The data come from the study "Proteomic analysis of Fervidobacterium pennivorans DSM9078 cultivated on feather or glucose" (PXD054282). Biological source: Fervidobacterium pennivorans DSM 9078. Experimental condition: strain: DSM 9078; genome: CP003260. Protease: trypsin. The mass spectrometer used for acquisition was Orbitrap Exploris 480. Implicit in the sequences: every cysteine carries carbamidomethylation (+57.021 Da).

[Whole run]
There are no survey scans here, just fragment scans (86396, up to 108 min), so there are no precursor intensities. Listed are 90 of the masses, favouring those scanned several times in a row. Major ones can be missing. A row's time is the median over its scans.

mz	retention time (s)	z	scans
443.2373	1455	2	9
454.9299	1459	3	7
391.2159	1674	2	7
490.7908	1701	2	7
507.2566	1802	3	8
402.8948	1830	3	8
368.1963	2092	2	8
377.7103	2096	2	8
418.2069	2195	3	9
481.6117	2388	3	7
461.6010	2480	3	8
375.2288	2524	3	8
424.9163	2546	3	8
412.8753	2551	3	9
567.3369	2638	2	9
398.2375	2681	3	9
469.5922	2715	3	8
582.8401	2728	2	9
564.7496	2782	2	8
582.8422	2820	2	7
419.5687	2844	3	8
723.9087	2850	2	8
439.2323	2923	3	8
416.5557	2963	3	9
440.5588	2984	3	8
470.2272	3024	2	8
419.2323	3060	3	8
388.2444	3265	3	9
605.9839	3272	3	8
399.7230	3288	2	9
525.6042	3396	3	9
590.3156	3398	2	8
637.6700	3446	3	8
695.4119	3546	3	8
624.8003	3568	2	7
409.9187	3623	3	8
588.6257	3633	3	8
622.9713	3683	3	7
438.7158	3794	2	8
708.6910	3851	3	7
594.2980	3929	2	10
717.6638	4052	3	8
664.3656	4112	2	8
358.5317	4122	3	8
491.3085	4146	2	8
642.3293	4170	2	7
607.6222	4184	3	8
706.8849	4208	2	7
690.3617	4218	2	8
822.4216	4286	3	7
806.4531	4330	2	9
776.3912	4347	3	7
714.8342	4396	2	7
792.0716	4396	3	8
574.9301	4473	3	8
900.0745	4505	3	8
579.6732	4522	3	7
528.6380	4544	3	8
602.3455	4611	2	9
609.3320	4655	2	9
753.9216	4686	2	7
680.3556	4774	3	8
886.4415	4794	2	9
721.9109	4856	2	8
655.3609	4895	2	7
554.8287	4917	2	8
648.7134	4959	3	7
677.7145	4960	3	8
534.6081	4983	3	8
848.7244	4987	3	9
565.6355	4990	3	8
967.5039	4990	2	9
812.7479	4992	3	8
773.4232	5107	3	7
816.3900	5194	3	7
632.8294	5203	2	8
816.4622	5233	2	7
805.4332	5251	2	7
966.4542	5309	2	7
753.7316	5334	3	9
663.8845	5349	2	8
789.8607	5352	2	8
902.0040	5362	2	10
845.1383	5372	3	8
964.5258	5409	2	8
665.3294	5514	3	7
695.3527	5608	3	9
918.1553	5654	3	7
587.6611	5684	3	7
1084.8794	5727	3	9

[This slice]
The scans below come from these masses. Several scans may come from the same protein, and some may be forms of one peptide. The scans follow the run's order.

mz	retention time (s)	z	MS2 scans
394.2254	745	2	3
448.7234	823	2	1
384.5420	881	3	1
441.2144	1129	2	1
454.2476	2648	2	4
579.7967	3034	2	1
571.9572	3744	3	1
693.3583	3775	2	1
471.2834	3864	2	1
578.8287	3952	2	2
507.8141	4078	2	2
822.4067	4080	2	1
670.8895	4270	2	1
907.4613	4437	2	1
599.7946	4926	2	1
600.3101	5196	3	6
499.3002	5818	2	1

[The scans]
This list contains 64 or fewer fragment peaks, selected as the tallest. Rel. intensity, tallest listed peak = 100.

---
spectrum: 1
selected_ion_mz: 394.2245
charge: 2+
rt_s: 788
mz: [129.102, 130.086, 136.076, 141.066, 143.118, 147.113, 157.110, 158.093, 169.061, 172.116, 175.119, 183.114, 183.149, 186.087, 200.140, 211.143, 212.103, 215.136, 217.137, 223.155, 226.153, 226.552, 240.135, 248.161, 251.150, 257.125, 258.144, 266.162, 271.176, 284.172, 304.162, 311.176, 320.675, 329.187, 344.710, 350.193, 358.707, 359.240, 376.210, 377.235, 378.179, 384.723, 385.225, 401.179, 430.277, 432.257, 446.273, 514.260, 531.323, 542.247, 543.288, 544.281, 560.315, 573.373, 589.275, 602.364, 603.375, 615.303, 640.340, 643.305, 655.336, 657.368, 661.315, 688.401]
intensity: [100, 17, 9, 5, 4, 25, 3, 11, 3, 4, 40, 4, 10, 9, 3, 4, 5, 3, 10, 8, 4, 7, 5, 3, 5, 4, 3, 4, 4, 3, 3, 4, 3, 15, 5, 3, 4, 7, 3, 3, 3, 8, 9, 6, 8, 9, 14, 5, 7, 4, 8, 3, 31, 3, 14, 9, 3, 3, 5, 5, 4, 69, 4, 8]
Fragment assignments: none made
Sequence: unknown

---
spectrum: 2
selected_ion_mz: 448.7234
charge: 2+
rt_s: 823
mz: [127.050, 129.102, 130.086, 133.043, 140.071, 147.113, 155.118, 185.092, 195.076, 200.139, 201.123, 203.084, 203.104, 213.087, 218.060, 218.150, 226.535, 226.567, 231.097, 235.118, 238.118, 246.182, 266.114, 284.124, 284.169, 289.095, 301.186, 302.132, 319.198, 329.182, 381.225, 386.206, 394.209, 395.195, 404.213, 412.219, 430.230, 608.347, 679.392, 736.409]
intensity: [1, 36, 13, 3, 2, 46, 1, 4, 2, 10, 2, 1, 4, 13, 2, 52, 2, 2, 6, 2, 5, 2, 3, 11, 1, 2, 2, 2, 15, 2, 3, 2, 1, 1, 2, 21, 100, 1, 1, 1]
Fragment assignments: 147.113 [y1] | 284.169 [y2] | 381.225 [y3] | 608.347 [y5] | 679.392 [y6] | 736.409 [y7] | 218.060 [b2] | 289.095 [b3] | 129.102 [y1-H2O] | 130.086 [y1-NH3] | 133.043 [a1]
Sequence: CGALNPHK [high, 99%]
Source protein: Cation diffusion facilitator family transporter (Ferpe_0242, H9UA48)

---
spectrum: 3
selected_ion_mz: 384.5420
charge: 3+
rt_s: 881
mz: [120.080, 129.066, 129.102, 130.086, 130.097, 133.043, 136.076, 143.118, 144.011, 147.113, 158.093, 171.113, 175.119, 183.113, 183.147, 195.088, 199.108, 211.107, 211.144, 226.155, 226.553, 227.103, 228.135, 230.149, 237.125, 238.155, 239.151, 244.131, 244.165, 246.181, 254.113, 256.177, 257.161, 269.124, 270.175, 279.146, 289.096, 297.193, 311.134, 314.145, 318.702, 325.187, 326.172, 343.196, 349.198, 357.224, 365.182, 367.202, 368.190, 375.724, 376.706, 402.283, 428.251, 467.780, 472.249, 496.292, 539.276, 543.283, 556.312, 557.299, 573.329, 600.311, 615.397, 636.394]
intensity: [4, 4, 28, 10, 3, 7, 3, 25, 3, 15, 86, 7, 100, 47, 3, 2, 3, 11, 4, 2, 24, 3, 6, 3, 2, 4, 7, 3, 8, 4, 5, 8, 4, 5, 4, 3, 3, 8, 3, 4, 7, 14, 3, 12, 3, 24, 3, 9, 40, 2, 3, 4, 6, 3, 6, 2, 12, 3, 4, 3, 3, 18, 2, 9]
Against scan 2, this peptide measures about 255.17 Da heavier. The peaks in common include that scan's b3. Shifted by that mass: scan 2's y1 to 402.283 (y3 here), y3 to 636.394 (y5 here).
Fragment assignments: 175.119 [y1] | 402.283 [y3] | 270.175 [y4^2] | 636.394 [y5] | 318.702 [y5^2] | 375.724 [y6^2] | 467.780 [y8^2] | 496.292 [y9^2] | 289.096 [b3] | 158.093 [y1-NH3] | 256.177 [y2-H2O] | 257.161 [y2-NH3] | 133.043 [a1] | 325.187 [int LNP]
Sequence: CGALNPHKVR [high, 99%]
Source protein: Cation diffusion facilitator family transporter (Ferpe_0242, H9UA48)

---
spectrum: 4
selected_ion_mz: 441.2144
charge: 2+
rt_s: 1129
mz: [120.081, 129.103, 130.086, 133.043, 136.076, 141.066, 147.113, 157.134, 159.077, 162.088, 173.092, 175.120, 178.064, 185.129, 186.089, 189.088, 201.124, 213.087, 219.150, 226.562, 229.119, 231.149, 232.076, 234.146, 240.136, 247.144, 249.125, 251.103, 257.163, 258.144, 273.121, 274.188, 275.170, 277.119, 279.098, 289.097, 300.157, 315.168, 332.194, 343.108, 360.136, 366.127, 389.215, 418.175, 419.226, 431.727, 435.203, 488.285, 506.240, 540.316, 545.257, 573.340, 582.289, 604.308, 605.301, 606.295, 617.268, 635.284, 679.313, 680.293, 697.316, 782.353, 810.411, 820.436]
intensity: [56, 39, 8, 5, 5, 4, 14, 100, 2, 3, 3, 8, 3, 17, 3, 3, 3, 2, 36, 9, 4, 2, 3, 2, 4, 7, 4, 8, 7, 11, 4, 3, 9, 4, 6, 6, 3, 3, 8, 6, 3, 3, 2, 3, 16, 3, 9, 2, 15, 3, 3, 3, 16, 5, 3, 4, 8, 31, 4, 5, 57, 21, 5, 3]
Fragment assignments: 147.113 [y1] | 275.170 [y2] | 435.203 [y3] | 506.240 [y4] | 635.284 [y5] | 782.353 [y6] | 247.144 [b2] | 129.103 [y1-H2O] | 130.086 [y1-NH3] | 257.163 [y2-H2O] | 258.144 [y2-NH3] | 418.175 [y3-NH3] | 617.268 [y5-H2O] | 219.150 [a2] | 360.136 [int ACQ] | 120.081 [imm(F)] | 133.043 [imm(C(cam))]
Sequence: VFEACQK [high, 99%]
Source protein: Cation diffusion facilitator family transporter (Ferpe_0242, H9UA48)
Probably mixed in: AIDYSGQK/2 at m/z 441.22, with 185.129 [b2] | 300.157 [b3] | 332.194 [y3] | 419.226 [y4] | 582.289 [y5] | 697.316 [y6]

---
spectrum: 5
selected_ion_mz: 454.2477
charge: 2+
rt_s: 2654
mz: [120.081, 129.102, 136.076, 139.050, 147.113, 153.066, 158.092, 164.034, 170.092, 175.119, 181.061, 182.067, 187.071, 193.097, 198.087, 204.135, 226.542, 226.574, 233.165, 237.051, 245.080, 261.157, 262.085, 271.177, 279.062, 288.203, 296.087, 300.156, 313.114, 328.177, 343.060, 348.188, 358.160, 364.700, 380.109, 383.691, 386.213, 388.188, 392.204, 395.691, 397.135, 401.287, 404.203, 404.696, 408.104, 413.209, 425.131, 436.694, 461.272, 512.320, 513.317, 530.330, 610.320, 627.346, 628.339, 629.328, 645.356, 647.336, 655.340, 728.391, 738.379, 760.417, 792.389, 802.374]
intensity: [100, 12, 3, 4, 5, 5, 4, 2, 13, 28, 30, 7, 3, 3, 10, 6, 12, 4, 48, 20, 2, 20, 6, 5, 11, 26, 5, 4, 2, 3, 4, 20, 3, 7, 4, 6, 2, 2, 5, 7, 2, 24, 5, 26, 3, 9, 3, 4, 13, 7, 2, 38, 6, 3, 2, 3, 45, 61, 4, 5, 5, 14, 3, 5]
Fragment assignments: 147.113 [y1] | 204.135 [y2] | 348.188 [y4] | 461.272 [y5] | 760.417 [y8] | 261.157 [b2] | 647.336 [b6] | 129.102 [y1-H2O] | 629.328 [b6-H2O] | 233.165 [a2] | 300.156 [int LGE] | 120.081 [imm(F)]
Sequence: FLGELSGGK [high, 99%]
Source protein: ABC-type uncharacterized transport system, permease component (Ferpe_0006, H9U9H6)
Probably mixed in: NM[Oxidation]DEILR/2 at m/z 453.72, with 175.119 [y1] | 262.085 [b2] | 288.203 [y2] | 401.287 [y3] | 530.330 [y4] | 645.356 [y5] | 792.389 [y6]

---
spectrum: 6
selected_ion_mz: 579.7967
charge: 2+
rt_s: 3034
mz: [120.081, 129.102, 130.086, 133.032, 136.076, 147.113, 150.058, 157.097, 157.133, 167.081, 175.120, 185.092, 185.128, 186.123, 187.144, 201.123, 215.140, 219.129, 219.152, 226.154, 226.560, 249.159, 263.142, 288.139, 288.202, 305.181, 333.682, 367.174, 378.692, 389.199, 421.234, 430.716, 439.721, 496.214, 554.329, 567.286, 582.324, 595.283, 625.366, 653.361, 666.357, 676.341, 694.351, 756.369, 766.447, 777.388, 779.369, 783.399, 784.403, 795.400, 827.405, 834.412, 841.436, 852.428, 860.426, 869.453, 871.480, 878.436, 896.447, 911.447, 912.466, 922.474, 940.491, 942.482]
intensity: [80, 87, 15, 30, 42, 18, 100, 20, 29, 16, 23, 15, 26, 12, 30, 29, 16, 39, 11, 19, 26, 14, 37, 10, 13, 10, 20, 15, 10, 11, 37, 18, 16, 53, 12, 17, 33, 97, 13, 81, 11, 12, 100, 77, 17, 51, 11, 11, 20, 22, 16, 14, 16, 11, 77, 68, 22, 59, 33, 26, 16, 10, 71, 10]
Fragment assignments: 150.058 [y1] | 263.142 [y2] | 367.174 [b4] | 496.214 [b5] | 595.283 [b6] | 694.351 [b7] | 795.400 [b8] | 896.447 [b9] | 676.341 [b7-H2O] | 777.388 [b8-H2O] | 389.199 [b8-H2O^2] | 878.436 [b9-H2O] | 439.721 [b9-H2O^2] | 567.286 [a6] | 666.357 [a7]
Sequence: TGAHEVVTTIM [high, 99%]
Source protein: ABC-type uncharacterized transport system, permease component (Ferpe_0006, H9U9H6)

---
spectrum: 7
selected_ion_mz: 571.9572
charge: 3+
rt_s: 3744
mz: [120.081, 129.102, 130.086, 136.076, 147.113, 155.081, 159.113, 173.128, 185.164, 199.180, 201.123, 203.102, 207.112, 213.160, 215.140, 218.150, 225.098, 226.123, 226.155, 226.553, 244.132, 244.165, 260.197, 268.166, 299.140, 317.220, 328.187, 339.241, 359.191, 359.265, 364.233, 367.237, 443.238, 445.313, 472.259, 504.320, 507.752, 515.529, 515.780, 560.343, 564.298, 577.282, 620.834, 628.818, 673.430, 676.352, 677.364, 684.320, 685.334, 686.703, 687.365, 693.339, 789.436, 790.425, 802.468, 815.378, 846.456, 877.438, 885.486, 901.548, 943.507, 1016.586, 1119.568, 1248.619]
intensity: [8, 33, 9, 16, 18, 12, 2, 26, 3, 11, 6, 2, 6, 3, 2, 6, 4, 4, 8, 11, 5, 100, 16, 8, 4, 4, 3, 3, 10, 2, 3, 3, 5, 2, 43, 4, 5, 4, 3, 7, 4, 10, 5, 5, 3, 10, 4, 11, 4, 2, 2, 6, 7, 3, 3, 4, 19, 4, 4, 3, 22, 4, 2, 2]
Fragment assignments: none made
Sequence: unidentified
Some peaks fit a peptide that may have been co-isolated: SIPGLVSDDLK/2 at m/z 572.32, with 147.113 [y1] | 201.123 [b2] | 260.197 [y2] | 577.282 [y5] | 676.352 [y6] | 789.436 [y7] | 846.456 [y8] | 943.507 [y9]

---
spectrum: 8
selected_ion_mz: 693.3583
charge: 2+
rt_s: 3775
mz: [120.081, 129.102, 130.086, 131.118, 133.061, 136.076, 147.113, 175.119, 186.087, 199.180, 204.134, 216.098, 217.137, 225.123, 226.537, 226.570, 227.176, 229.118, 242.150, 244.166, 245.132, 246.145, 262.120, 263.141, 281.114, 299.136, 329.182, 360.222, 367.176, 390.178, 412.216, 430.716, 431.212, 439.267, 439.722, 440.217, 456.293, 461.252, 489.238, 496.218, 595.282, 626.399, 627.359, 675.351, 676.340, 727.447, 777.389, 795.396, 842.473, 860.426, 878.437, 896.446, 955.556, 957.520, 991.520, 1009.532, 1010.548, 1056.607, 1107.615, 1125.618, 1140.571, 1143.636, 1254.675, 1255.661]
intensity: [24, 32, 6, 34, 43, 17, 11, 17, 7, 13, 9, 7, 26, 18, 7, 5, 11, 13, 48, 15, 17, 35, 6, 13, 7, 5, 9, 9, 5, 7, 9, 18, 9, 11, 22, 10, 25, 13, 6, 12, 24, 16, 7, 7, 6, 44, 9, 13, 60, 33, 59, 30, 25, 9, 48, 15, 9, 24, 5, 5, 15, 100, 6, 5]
Against scan 6, the neutral mass is about 227.12 Da heavier. The peaks in common include that scan's b4, b5, b6, b8 and b9.
Fragment assignments: 133.061 [y1] | 246.145 [y2] | 367.176 [b4] | 496.218 [b5] | 595.282 [b6] | 795.396 [b8] | 896.446 [b9] | 1009.532 [b10] | 1140.571 [b11] | 229.118 [y2-NH3] | 676.340 [b7-H2O] | 777.389 [b8-H2O] | 878.437 [b9-H2O] | 439.722 [b9-H2O^2] | 991.520 [b10-H2O]
Sequence: TGAHEVVTTIMLN [high, 99%]
Source protein: ABC-type uncharacterized transport system, permease component (Ferpe_0006, H9U9H6)

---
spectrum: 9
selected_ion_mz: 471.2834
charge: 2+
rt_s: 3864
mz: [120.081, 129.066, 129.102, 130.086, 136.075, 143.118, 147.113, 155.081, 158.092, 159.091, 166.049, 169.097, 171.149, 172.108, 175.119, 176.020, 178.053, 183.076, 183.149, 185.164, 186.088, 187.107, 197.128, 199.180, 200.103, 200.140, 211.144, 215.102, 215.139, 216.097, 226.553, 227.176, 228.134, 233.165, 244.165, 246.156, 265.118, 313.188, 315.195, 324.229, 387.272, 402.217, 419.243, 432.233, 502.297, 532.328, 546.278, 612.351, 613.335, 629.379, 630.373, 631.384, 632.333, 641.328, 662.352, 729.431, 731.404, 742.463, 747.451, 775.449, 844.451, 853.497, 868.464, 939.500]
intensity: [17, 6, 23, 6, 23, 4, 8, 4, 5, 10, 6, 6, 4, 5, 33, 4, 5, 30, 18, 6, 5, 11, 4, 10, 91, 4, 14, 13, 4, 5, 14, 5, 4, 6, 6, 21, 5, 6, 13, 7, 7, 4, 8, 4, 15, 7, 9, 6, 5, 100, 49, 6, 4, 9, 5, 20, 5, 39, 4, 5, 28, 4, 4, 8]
Fragment assignments: 175.119 [y1] | 419.243 [y3] | 532.328 [y4] | 629.379 [y5] | 315.195 [y5^2] | 742.463 [y6] | 200.103 [b2] | 313.188 [b3] | 158.092 [y1-NH3] | 402.217 [y3-NH3] | 612.351 [y5-NH3] | 853.497 [y7-NH3] | 183.076 [b2-NH3] | 172.108 [a2] | 183.149 [int LP-CO] | 199.180 [int IL-CO] | 211.144 [int LP] | 227.176 [int IL] | 324.229 [int LPI]
Sequence: AQLPILMR [high, 99%]
Source protein: ABC-type uncharacterized transport system, permease component (Ferpe_0006, H9U9H6)

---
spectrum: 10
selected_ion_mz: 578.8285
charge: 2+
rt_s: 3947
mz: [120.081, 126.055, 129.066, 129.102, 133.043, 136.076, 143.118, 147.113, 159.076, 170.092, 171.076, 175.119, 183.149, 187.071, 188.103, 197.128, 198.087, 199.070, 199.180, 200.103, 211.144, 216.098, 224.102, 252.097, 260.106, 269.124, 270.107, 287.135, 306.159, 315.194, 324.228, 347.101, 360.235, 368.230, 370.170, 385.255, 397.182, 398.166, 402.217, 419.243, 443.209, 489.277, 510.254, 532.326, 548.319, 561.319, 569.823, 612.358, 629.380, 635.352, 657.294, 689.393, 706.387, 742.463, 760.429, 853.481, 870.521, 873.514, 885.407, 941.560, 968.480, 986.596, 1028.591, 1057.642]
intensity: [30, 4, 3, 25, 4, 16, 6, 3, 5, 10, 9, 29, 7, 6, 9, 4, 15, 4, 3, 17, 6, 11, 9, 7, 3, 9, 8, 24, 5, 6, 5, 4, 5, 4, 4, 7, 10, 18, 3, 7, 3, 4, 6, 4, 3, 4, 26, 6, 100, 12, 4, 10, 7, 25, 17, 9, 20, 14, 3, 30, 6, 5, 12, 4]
Against scan 9, the neutral mass is about 215.09 Da heavier. The peaks in common include scan 9's y1, y3, y4, y5, y5^2 and y6.
Fragment assignments: 175.119 [y1] | 306.159 [y2] | 419.243 [y3] | 532.326 [y4] | 629.380 [y5] | 315.194 [y5^2] | 742.463 [y6] | 870.521 [y7] | 941.560 [y8] | 1028.591 [y9] | 216.098 [b2] | 287.135 [b3] | 402.217 [y3-NH3] | 612.358 [y5-NH3] | 198.087 [b2-H2O] | 199.070 [b2-NH3] | 269.124 [b3-H2O] | 270.107 [b3-NH3] | 397.182 [b4-H2O] | 398.166 [b4-NH3] | 188.103 [a2] | 569.823 [prec-H2O^2] | 159.076 [int SA] | 183.149 [int LP-CO] | 200.103 [int AQ] | 211.144 [int LP] | 324.228 [int LPI]
Sequence: QSAQLPILMR [high, 99%]
Source protein: ABC-type uncharacterized transport system, permease component (Ferpe_0006, H9U9H6)

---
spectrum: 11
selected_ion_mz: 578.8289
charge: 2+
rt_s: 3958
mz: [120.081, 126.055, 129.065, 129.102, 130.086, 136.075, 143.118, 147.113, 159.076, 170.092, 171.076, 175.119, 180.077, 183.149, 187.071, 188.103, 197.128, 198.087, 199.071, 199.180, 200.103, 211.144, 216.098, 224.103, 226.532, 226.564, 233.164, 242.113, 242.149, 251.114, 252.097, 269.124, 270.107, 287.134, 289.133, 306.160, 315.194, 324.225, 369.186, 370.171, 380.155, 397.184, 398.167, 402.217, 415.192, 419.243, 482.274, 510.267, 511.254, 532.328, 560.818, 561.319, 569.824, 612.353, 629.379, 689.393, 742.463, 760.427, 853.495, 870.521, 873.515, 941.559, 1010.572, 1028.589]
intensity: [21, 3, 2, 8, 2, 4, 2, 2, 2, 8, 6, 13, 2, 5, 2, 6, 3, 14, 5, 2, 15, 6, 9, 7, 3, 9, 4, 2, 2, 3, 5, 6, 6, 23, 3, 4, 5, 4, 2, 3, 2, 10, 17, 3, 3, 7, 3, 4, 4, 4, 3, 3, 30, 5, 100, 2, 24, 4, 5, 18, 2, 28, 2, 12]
Same precursor as scan 10 and at about the same time. The peaks in common include scan 10's y3, y4, y5, y5^2, y6, y7, y8 and y9.
Fragment assignments: 175.119 [y1] | 306.160 [y2] | 419.243 [y3] | 532.328 [y4] | 629.379 [y5] | 315.194 [y5^2] | 742.463 [y6] | 870.521 [y7] | 941.559 [y8] | 1028.589 [y9] | 216.098 [b2] | 287.134 [b3] | 415.192 [b4] | 289.133 [y2-NH3] | 402.217 [y3-NH3] | 612.353 [y5-NH3] | 853.495 [y7-NH3] | 1010.572 [y9-H2O] | 198.087 [b2-H2O] | 199.071 [b2-NH3] | 269.124 [b3-H2O] | 270.107 [b3-NH3] | 397.184 [b4-H2O] | 398.167 [b4-NH3] | 510.267 [b5-H2O] | 511.254 [b5-NH3] | 188.103 [a2] | 569.824 [prec-H2O^2] | 159.076 [int SA] | 183.149 [int LP-CO] | 200.103 [int AQ] | 211.144 [int LP] | 242.149 [int QL]
Sequence: QSAQLPILMR [high, 99%]
Source protein: ABC-type uncharacterized transport system, permease component (Ferpe_0006, H9U9H6)

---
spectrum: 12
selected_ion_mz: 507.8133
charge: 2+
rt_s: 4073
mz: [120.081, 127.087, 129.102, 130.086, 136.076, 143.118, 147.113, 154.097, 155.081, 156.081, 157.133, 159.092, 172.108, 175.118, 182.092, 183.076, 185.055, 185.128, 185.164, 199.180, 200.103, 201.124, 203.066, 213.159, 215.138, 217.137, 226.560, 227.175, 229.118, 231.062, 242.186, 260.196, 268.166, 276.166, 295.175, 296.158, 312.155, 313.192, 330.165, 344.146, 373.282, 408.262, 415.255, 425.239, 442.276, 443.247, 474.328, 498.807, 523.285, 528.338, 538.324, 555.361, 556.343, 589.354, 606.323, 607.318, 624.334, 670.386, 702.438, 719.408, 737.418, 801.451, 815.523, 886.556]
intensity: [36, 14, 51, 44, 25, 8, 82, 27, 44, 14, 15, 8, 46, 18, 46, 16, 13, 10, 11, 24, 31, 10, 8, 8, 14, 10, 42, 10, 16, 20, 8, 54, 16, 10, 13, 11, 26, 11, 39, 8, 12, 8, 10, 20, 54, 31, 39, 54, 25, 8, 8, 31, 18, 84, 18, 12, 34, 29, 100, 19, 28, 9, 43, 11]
Fragment assignments: 147.113 [y1] | 260.196 [y2] | 373.282 [y3] | 474.328 [y4] | 589.354 [y5] | 702.438 [y6] | 815.523 [y7] | 408.262 [y7^2] | 886.556 [y8] | 200.103 [b2] | 129.102 [y1-H2O] | 130.086 [y1-NH3] | 242.186 [y2-H2O] | 182.092 [b2-H2O] | 183.076 [b2-NH3] | 295.175 [b3-H2O] | 296.158 [b3-NH3] | 523.285 [b5-H2O] | 624.334 [b6-H2O] | 737.418 [b7-H2O] | 172.108 [a2] | 498.807 [prec-H2O^2] | 157.133 [int AI-CO] | 185.128 [int AI] | 199.180 [int II-CO] | 201.124 [int ID-CO] | 215.138 [int TL] | 227.175 [int II] | 229.118 [int ID] | 312.155 [int IDT-H2O] | 330.165 [int IDT] | 443.247 [int IIDT]
Sequence: QAIIDTLIK [high, 99%]
Source protein: ABC-type uncharacterized transport system, permease component (Ferpe_0006, H9U9H6)

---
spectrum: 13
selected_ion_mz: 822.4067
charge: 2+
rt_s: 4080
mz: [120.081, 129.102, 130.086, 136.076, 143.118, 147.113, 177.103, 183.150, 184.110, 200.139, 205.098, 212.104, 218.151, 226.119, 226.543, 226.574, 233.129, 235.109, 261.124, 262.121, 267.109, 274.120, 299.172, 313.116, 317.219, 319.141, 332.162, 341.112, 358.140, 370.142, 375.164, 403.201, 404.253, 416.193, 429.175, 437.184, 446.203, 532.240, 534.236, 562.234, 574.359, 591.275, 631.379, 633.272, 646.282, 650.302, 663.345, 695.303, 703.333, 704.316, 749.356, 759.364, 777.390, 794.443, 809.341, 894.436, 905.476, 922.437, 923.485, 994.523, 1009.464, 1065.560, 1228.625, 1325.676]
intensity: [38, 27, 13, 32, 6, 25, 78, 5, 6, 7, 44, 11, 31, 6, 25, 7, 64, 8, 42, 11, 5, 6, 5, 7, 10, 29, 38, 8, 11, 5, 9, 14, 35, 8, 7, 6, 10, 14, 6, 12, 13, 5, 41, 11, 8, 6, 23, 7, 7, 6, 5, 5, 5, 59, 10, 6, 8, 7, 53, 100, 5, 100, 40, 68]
Fragment assignments: 147.113 [y1] | 218.151 [y2] | 317.219 [y3] | 404.253 [y4] | 574.359 [y6] | 631.379 [y7] | 794.443 [y8] | 923.485 [y9] | 994.523 [y10] | 1065.560 [y11] | 1228.625 [y12] | 1325.676 [y13] | 663.345 [y13^2] | 205.098 [b2] | 319.141 [b3] | 416.193 [b4] | 129.102 [y1-H2O] | 130.086 [y1-NH3] | 200.139 [y2-H2O] | 905.476 [y9-H2O] | 562.234 [b5-NH3] | 633.272 [b6-NH3] | 177.103 [a2] | 184.110 [int NP-CO] | 212.104 [int NP] | 233.129 [int PY-CO] | 235.109 [int YA] | 261.124 [int PY] | 262.121 [int FN] | 332.162 [int PYA] | 403.201 [int PYAA] | 446.203 [int NPYA] | 532.240 [int PYAAE] | 695.303 [int PYAAEY] | 120.081 [imm(F)] | 136.076 [imm(Y)]
Sequence: GFNPYAAEYGGISVAK [high, 99%]
Source protein: ABC-type uncharacterized transport system, permease component (Ferpe_0006, H9U9H6)

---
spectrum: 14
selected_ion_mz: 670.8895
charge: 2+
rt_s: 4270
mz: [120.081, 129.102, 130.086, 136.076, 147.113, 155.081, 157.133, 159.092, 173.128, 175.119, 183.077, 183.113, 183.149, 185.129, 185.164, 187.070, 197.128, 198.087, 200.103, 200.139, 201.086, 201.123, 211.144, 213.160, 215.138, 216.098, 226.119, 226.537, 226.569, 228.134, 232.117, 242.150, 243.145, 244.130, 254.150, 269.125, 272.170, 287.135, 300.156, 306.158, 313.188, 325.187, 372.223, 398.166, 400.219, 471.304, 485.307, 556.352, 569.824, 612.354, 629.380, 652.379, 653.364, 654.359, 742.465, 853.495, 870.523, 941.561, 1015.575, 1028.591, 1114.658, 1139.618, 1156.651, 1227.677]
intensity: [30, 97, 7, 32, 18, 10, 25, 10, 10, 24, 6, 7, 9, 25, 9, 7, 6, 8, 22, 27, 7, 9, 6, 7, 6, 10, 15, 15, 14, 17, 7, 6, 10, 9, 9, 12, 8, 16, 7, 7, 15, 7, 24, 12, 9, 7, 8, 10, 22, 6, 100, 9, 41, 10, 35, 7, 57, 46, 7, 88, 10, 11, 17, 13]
Against scan 11, this peptide measures about 184.12 Da heavier. The peaks in common include that scan's y1, y2, y5, y6, y7, y8 and y9. Shifted by that mass: scan 11's b2 to 400.219 (b4 here).
Fragment assignments: 175.119 [y1] | 306.158 [y2] | 629.380 [y5] | 742.465 [y6] | 870.523 [y7] | 941.561 [y8] | 1028.591 [y9] | 1156.651 [y10] | 1227.677 [y11] | 185.129 [b2] | 313.188 [b3] | 400.219 [b4] | 612.354 [y5-NH3] | 853.495 [y7-NH3] | 1139.618 [y10-NH3] | 569.824 [y10-H2O^2] | 157.133 [a2] | 372.223 [a4] | 183.149 [int LP-CO] | 198.087 [int QS-H2O] | 200.103 [int AQ] | 211.144 [int LP] | 216.098 [int QS] | 242.150 [int QL] | 269.125 [int AQS-H2O] | 287.135 [int AQS]
Sequence: IAQSAQLPILMR [high, 99%]
Source protein: ABC-type uncharacterized transport system, permease component (Ferpe_0006, H9U9H6)

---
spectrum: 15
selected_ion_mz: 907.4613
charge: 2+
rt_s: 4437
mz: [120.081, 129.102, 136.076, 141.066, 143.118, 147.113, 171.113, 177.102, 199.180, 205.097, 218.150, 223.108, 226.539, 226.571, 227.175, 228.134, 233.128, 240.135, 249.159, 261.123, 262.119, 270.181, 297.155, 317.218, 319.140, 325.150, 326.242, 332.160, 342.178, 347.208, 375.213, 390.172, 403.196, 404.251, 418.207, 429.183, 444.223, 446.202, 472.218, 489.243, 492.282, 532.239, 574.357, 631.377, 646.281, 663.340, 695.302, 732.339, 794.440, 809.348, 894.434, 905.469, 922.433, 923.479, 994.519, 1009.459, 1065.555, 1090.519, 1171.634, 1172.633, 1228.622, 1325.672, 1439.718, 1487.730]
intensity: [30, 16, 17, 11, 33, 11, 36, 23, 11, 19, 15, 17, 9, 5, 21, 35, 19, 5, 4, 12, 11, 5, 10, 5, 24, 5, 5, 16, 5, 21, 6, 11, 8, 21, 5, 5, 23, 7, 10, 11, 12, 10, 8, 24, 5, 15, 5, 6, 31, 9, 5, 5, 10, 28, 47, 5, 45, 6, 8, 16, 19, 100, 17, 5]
Compared with scan 13, the neutral mass is about 170.11 Da heavier. Recurring here: scan 13's y7, y8, y9, y10, y11, y12, y13 and y13^2. Shifted by that mass: that scan's b3 to 489.243 (b5 here).
Fragment assignments: 147.113 [y1] | 218.150 [y2] | 317.218 [y3] | 404.251 [y4] | 574.357 [y6] | 631.377 [y7] | 794.440 [y8] | 923.479 [y9] | 994.519 [y10] | 1065.555 [y11] | 1228.622 [y12] | 1325.672 [y13] | 663.340 [y13^2] | 1439.718 [y14] | 171.113 [b2] | 228.134 [b3] | 489.243 [b5] | 129.102 [y1-H2O] | 905.469 [y9-H2O] | 472.218 [b5-NH3] | 732.339 [b7-NH3] | 143.118 [a2] | 177.102 [int GF-CO] | 205.097 [int GF] | 233.128 [int PY-CO] | 261.123 [int PY] | 262.119 [int FN] | 319.140 [int GFN] | 332.160 [int PYA] | 403.196 [int PYAA] | 418.207 [int VGFN] | 446.202 [int NPYA] | 532.239 [int PYAAE] | 695.302 [int PYAAEY] | 120.081 [imm(F)] | 136.076 [imm(Y)]
Sequence: AVGFNPYAAEYGGISVAK [high, 99%]
Source protein: ABC-type uncharacterized transport system, permease component (Ferpe_0006, H9U9H6)

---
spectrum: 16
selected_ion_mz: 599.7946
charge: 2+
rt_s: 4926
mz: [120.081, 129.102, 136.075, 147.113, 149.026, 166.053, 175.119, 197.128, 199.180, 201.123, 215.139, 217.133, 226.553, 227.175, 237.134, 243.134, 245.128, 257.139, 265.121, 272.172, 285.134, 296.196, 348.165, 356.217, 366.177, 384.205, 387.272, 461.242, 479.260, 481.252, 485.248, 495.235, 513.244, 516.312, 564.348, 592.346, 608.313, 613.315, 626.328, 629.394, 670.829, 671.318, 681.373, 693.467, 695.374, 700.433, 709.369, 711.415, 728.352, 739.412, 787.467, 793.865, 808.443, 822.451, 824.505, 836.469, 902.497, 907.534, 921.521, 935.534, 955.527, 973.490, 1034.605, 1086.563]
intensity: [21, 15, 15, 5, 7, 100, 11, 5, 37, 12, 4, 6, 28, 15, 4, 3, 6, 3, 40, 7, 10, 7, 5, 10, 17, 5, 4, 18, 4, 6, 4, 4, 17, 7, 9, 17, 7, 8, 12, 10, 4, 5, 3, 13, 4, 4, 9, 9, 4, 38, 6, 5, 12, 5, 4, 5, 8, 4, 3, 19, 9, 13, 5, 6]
Fragment assignments: none made
Sequence: unknown
Some peaks fit a peptide that may have been co-isolated: KPVVVGLMADSALEVIR/3 at m/z 599.68, with 175.119 [y1] | 387.272 [y3] | 516.312 [y4] | 629.394 [y5] | 693.467 [b7] | 700.433 [y6] | 787.467 [y7] | 824.505 [b8] | 902.497 [y8]

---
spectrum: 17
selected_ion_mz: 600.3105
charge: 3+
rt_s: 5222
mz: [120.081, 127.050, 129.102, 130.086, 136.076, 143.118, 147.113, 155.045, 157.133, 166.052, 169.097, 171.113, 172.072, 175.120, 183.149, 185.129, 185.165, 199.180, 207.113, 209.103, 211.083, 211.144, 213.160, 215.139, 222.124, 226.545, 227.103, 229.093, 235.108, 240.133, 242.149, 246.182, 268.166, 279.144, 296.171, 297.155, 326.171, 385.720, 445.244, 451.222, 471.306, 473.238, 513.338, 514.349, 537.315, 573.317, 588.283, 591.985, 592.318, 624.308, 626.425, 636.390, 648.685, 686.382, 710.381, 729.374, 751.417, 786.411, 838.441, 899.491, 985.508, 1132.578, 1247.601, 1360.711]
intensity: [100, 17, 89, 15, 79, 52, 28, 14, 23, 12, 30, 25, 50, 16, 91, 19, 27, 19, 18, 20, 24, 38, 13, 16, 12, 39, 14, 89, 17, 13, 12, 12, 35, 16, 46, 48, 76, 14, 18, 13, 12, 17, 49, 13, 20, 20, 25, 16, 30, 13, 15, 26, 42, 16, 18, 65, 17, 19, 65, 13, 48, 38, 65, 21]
Fragment assignments: none made
Sequence: no confident match

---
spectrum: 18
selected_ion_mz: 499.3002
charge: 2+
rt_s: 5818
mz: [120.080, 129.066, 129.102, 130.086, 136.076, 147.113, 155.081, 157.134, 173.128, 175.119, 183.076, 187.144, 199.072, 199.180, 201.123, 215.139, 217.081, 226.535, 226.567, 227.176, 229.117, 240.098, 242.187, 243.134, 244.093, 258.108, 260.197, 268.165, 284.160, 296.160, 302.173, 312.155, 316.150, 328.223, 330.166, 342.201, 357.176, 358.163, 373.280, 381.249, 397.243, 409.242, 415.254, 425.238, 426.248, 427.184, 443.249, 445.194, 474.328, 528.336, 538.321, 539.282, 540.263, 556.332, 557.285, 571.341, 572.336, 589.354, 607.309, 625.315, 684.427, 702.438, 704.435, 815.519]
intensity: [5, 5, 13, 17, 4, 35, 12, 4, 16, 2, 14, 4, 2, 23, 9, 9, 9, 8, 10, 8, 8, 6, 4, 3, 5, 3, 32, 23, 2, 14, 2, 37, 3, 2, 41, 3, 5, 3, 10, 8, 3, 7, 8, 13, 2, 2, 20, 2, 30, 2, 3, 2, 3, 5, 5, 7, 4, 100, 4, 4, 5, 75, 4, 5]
Relative to scan 12, this peptide measures about 17.03 Da lighter. Shared peaks include scan 12's y1, y2, y3, y4, y5, y6 and y7. Moved by the same mass: scan 12's b2 to 183.076.
Fragment assignments: 147.113 [y1] | 260.197 [y2] | 373.280 [y3] | 474.328 [y4] | 589.354 [y5] | 702.438 [y6] | 815.519 [y7] | 183.076 [b2] | 296.160 [b3] | 409.242 [b4] | 625.315 [b6] | 129.102 [y1-H2O] | 130.086 [y1-NH3] | 242.187 [y2-H2O] | 571.341 [y5-H2O] | 684.427 [y6-H2O] | 607.309 [b6-H2O] | 155.081 [a2] | 268.165 [a3] | 381.249 [a4] | 187.144 [int TL-CO] | 199.072 [int DT-H2O] | 199.180 [int II-CO] | 201.123 [int ID-CO] | 215.139 [int TL] | 217.081 [int DT] | 227.176 [int II] | 229.117 [int ID] | 312.155 [int IDT-H2O] | 328.223 [int TLI] | 330.166 [int IDT] | 342.201 [int IID] | 443.249 [int IIDT]
Sequence: [Gln->pyro-Glu]-QAIIDTLIK [high, 99%]
Source protein: ABC-type uncharacterized transport system, permease component (Ferpe_0006, H9U9H6)

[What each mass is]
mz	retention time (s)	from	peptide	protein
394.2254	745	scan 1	no label	-
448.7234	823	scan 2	CGALNPHK	Cation diffusion facilitator family transporter (H9UA48)
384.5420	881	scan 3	CGALNPHKVR	Cation diffusion facilitator family transporter (H9UA48)
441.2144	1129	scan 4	VFEACQK	Cation diffusion facilitator family transporter (H9UA48)
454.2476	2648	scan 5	FLGELSGGK	ABC-type uncharacterized transport system, permease component (H9U9H6)
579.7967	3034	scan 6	TGAHEVVTTIM	ABC-type uncharacterized transport system, permease component (H9U9H6)
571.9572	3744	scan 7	no label	-
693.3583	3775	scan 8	TGAHEVVTTIMLN	ABC-type uncharacterized transport system, permease component (H9U9H6)
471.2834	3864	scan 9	AQLPILMR	ABC-type uncharacterized transport system, permease component (H9U9H6)
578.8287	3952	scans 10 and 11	QSAQLPILMR	ABC-type uncharacterized transport system, permease component (H9U9H6)
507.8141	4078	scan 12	QAIIDTLIK	ABC-type uncharacterized transport system, permease component (H9U9H6)
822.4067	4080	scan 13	GFNPYAAEYGGISVAK	ABC-type uncharacterized transport system, permease component (H9U9H6)
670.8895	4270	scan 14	IAQSAQLPILMR	ABC-type uncharacterized transport system, permease component (H9U9H6)
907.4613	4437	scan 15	AVGFNPYAAEYGGISVAK	ABC-type uncharacterized transport system, permease component (H9U9H6)
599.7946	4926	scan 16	no label	-
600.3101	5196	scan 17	no label	-
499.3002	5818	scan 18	[Gln->pyro-Glu]-QAIIDTLIK	ABC-type uncharacterized transport system, permease component (H9U9H6)

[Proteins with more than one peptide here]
- Scans 2, 3 and 4: 3 peptides of Cation diffusion facilitator family transporter (Ferpe_0242, H9UA48). These scans cover residues 222-238 of its 313 residues.
- Scans 5, 6, 8, 9, 10, 11, 12, 13, 14, 15 and 18: 9 peptides of ABC-type uncharacterized transport system, permease component (Ferpe_0006, H9U9H6). These scans cover residues 54-62, 138-150, 177-188, 223-240 and 268-276 of its 349 residues.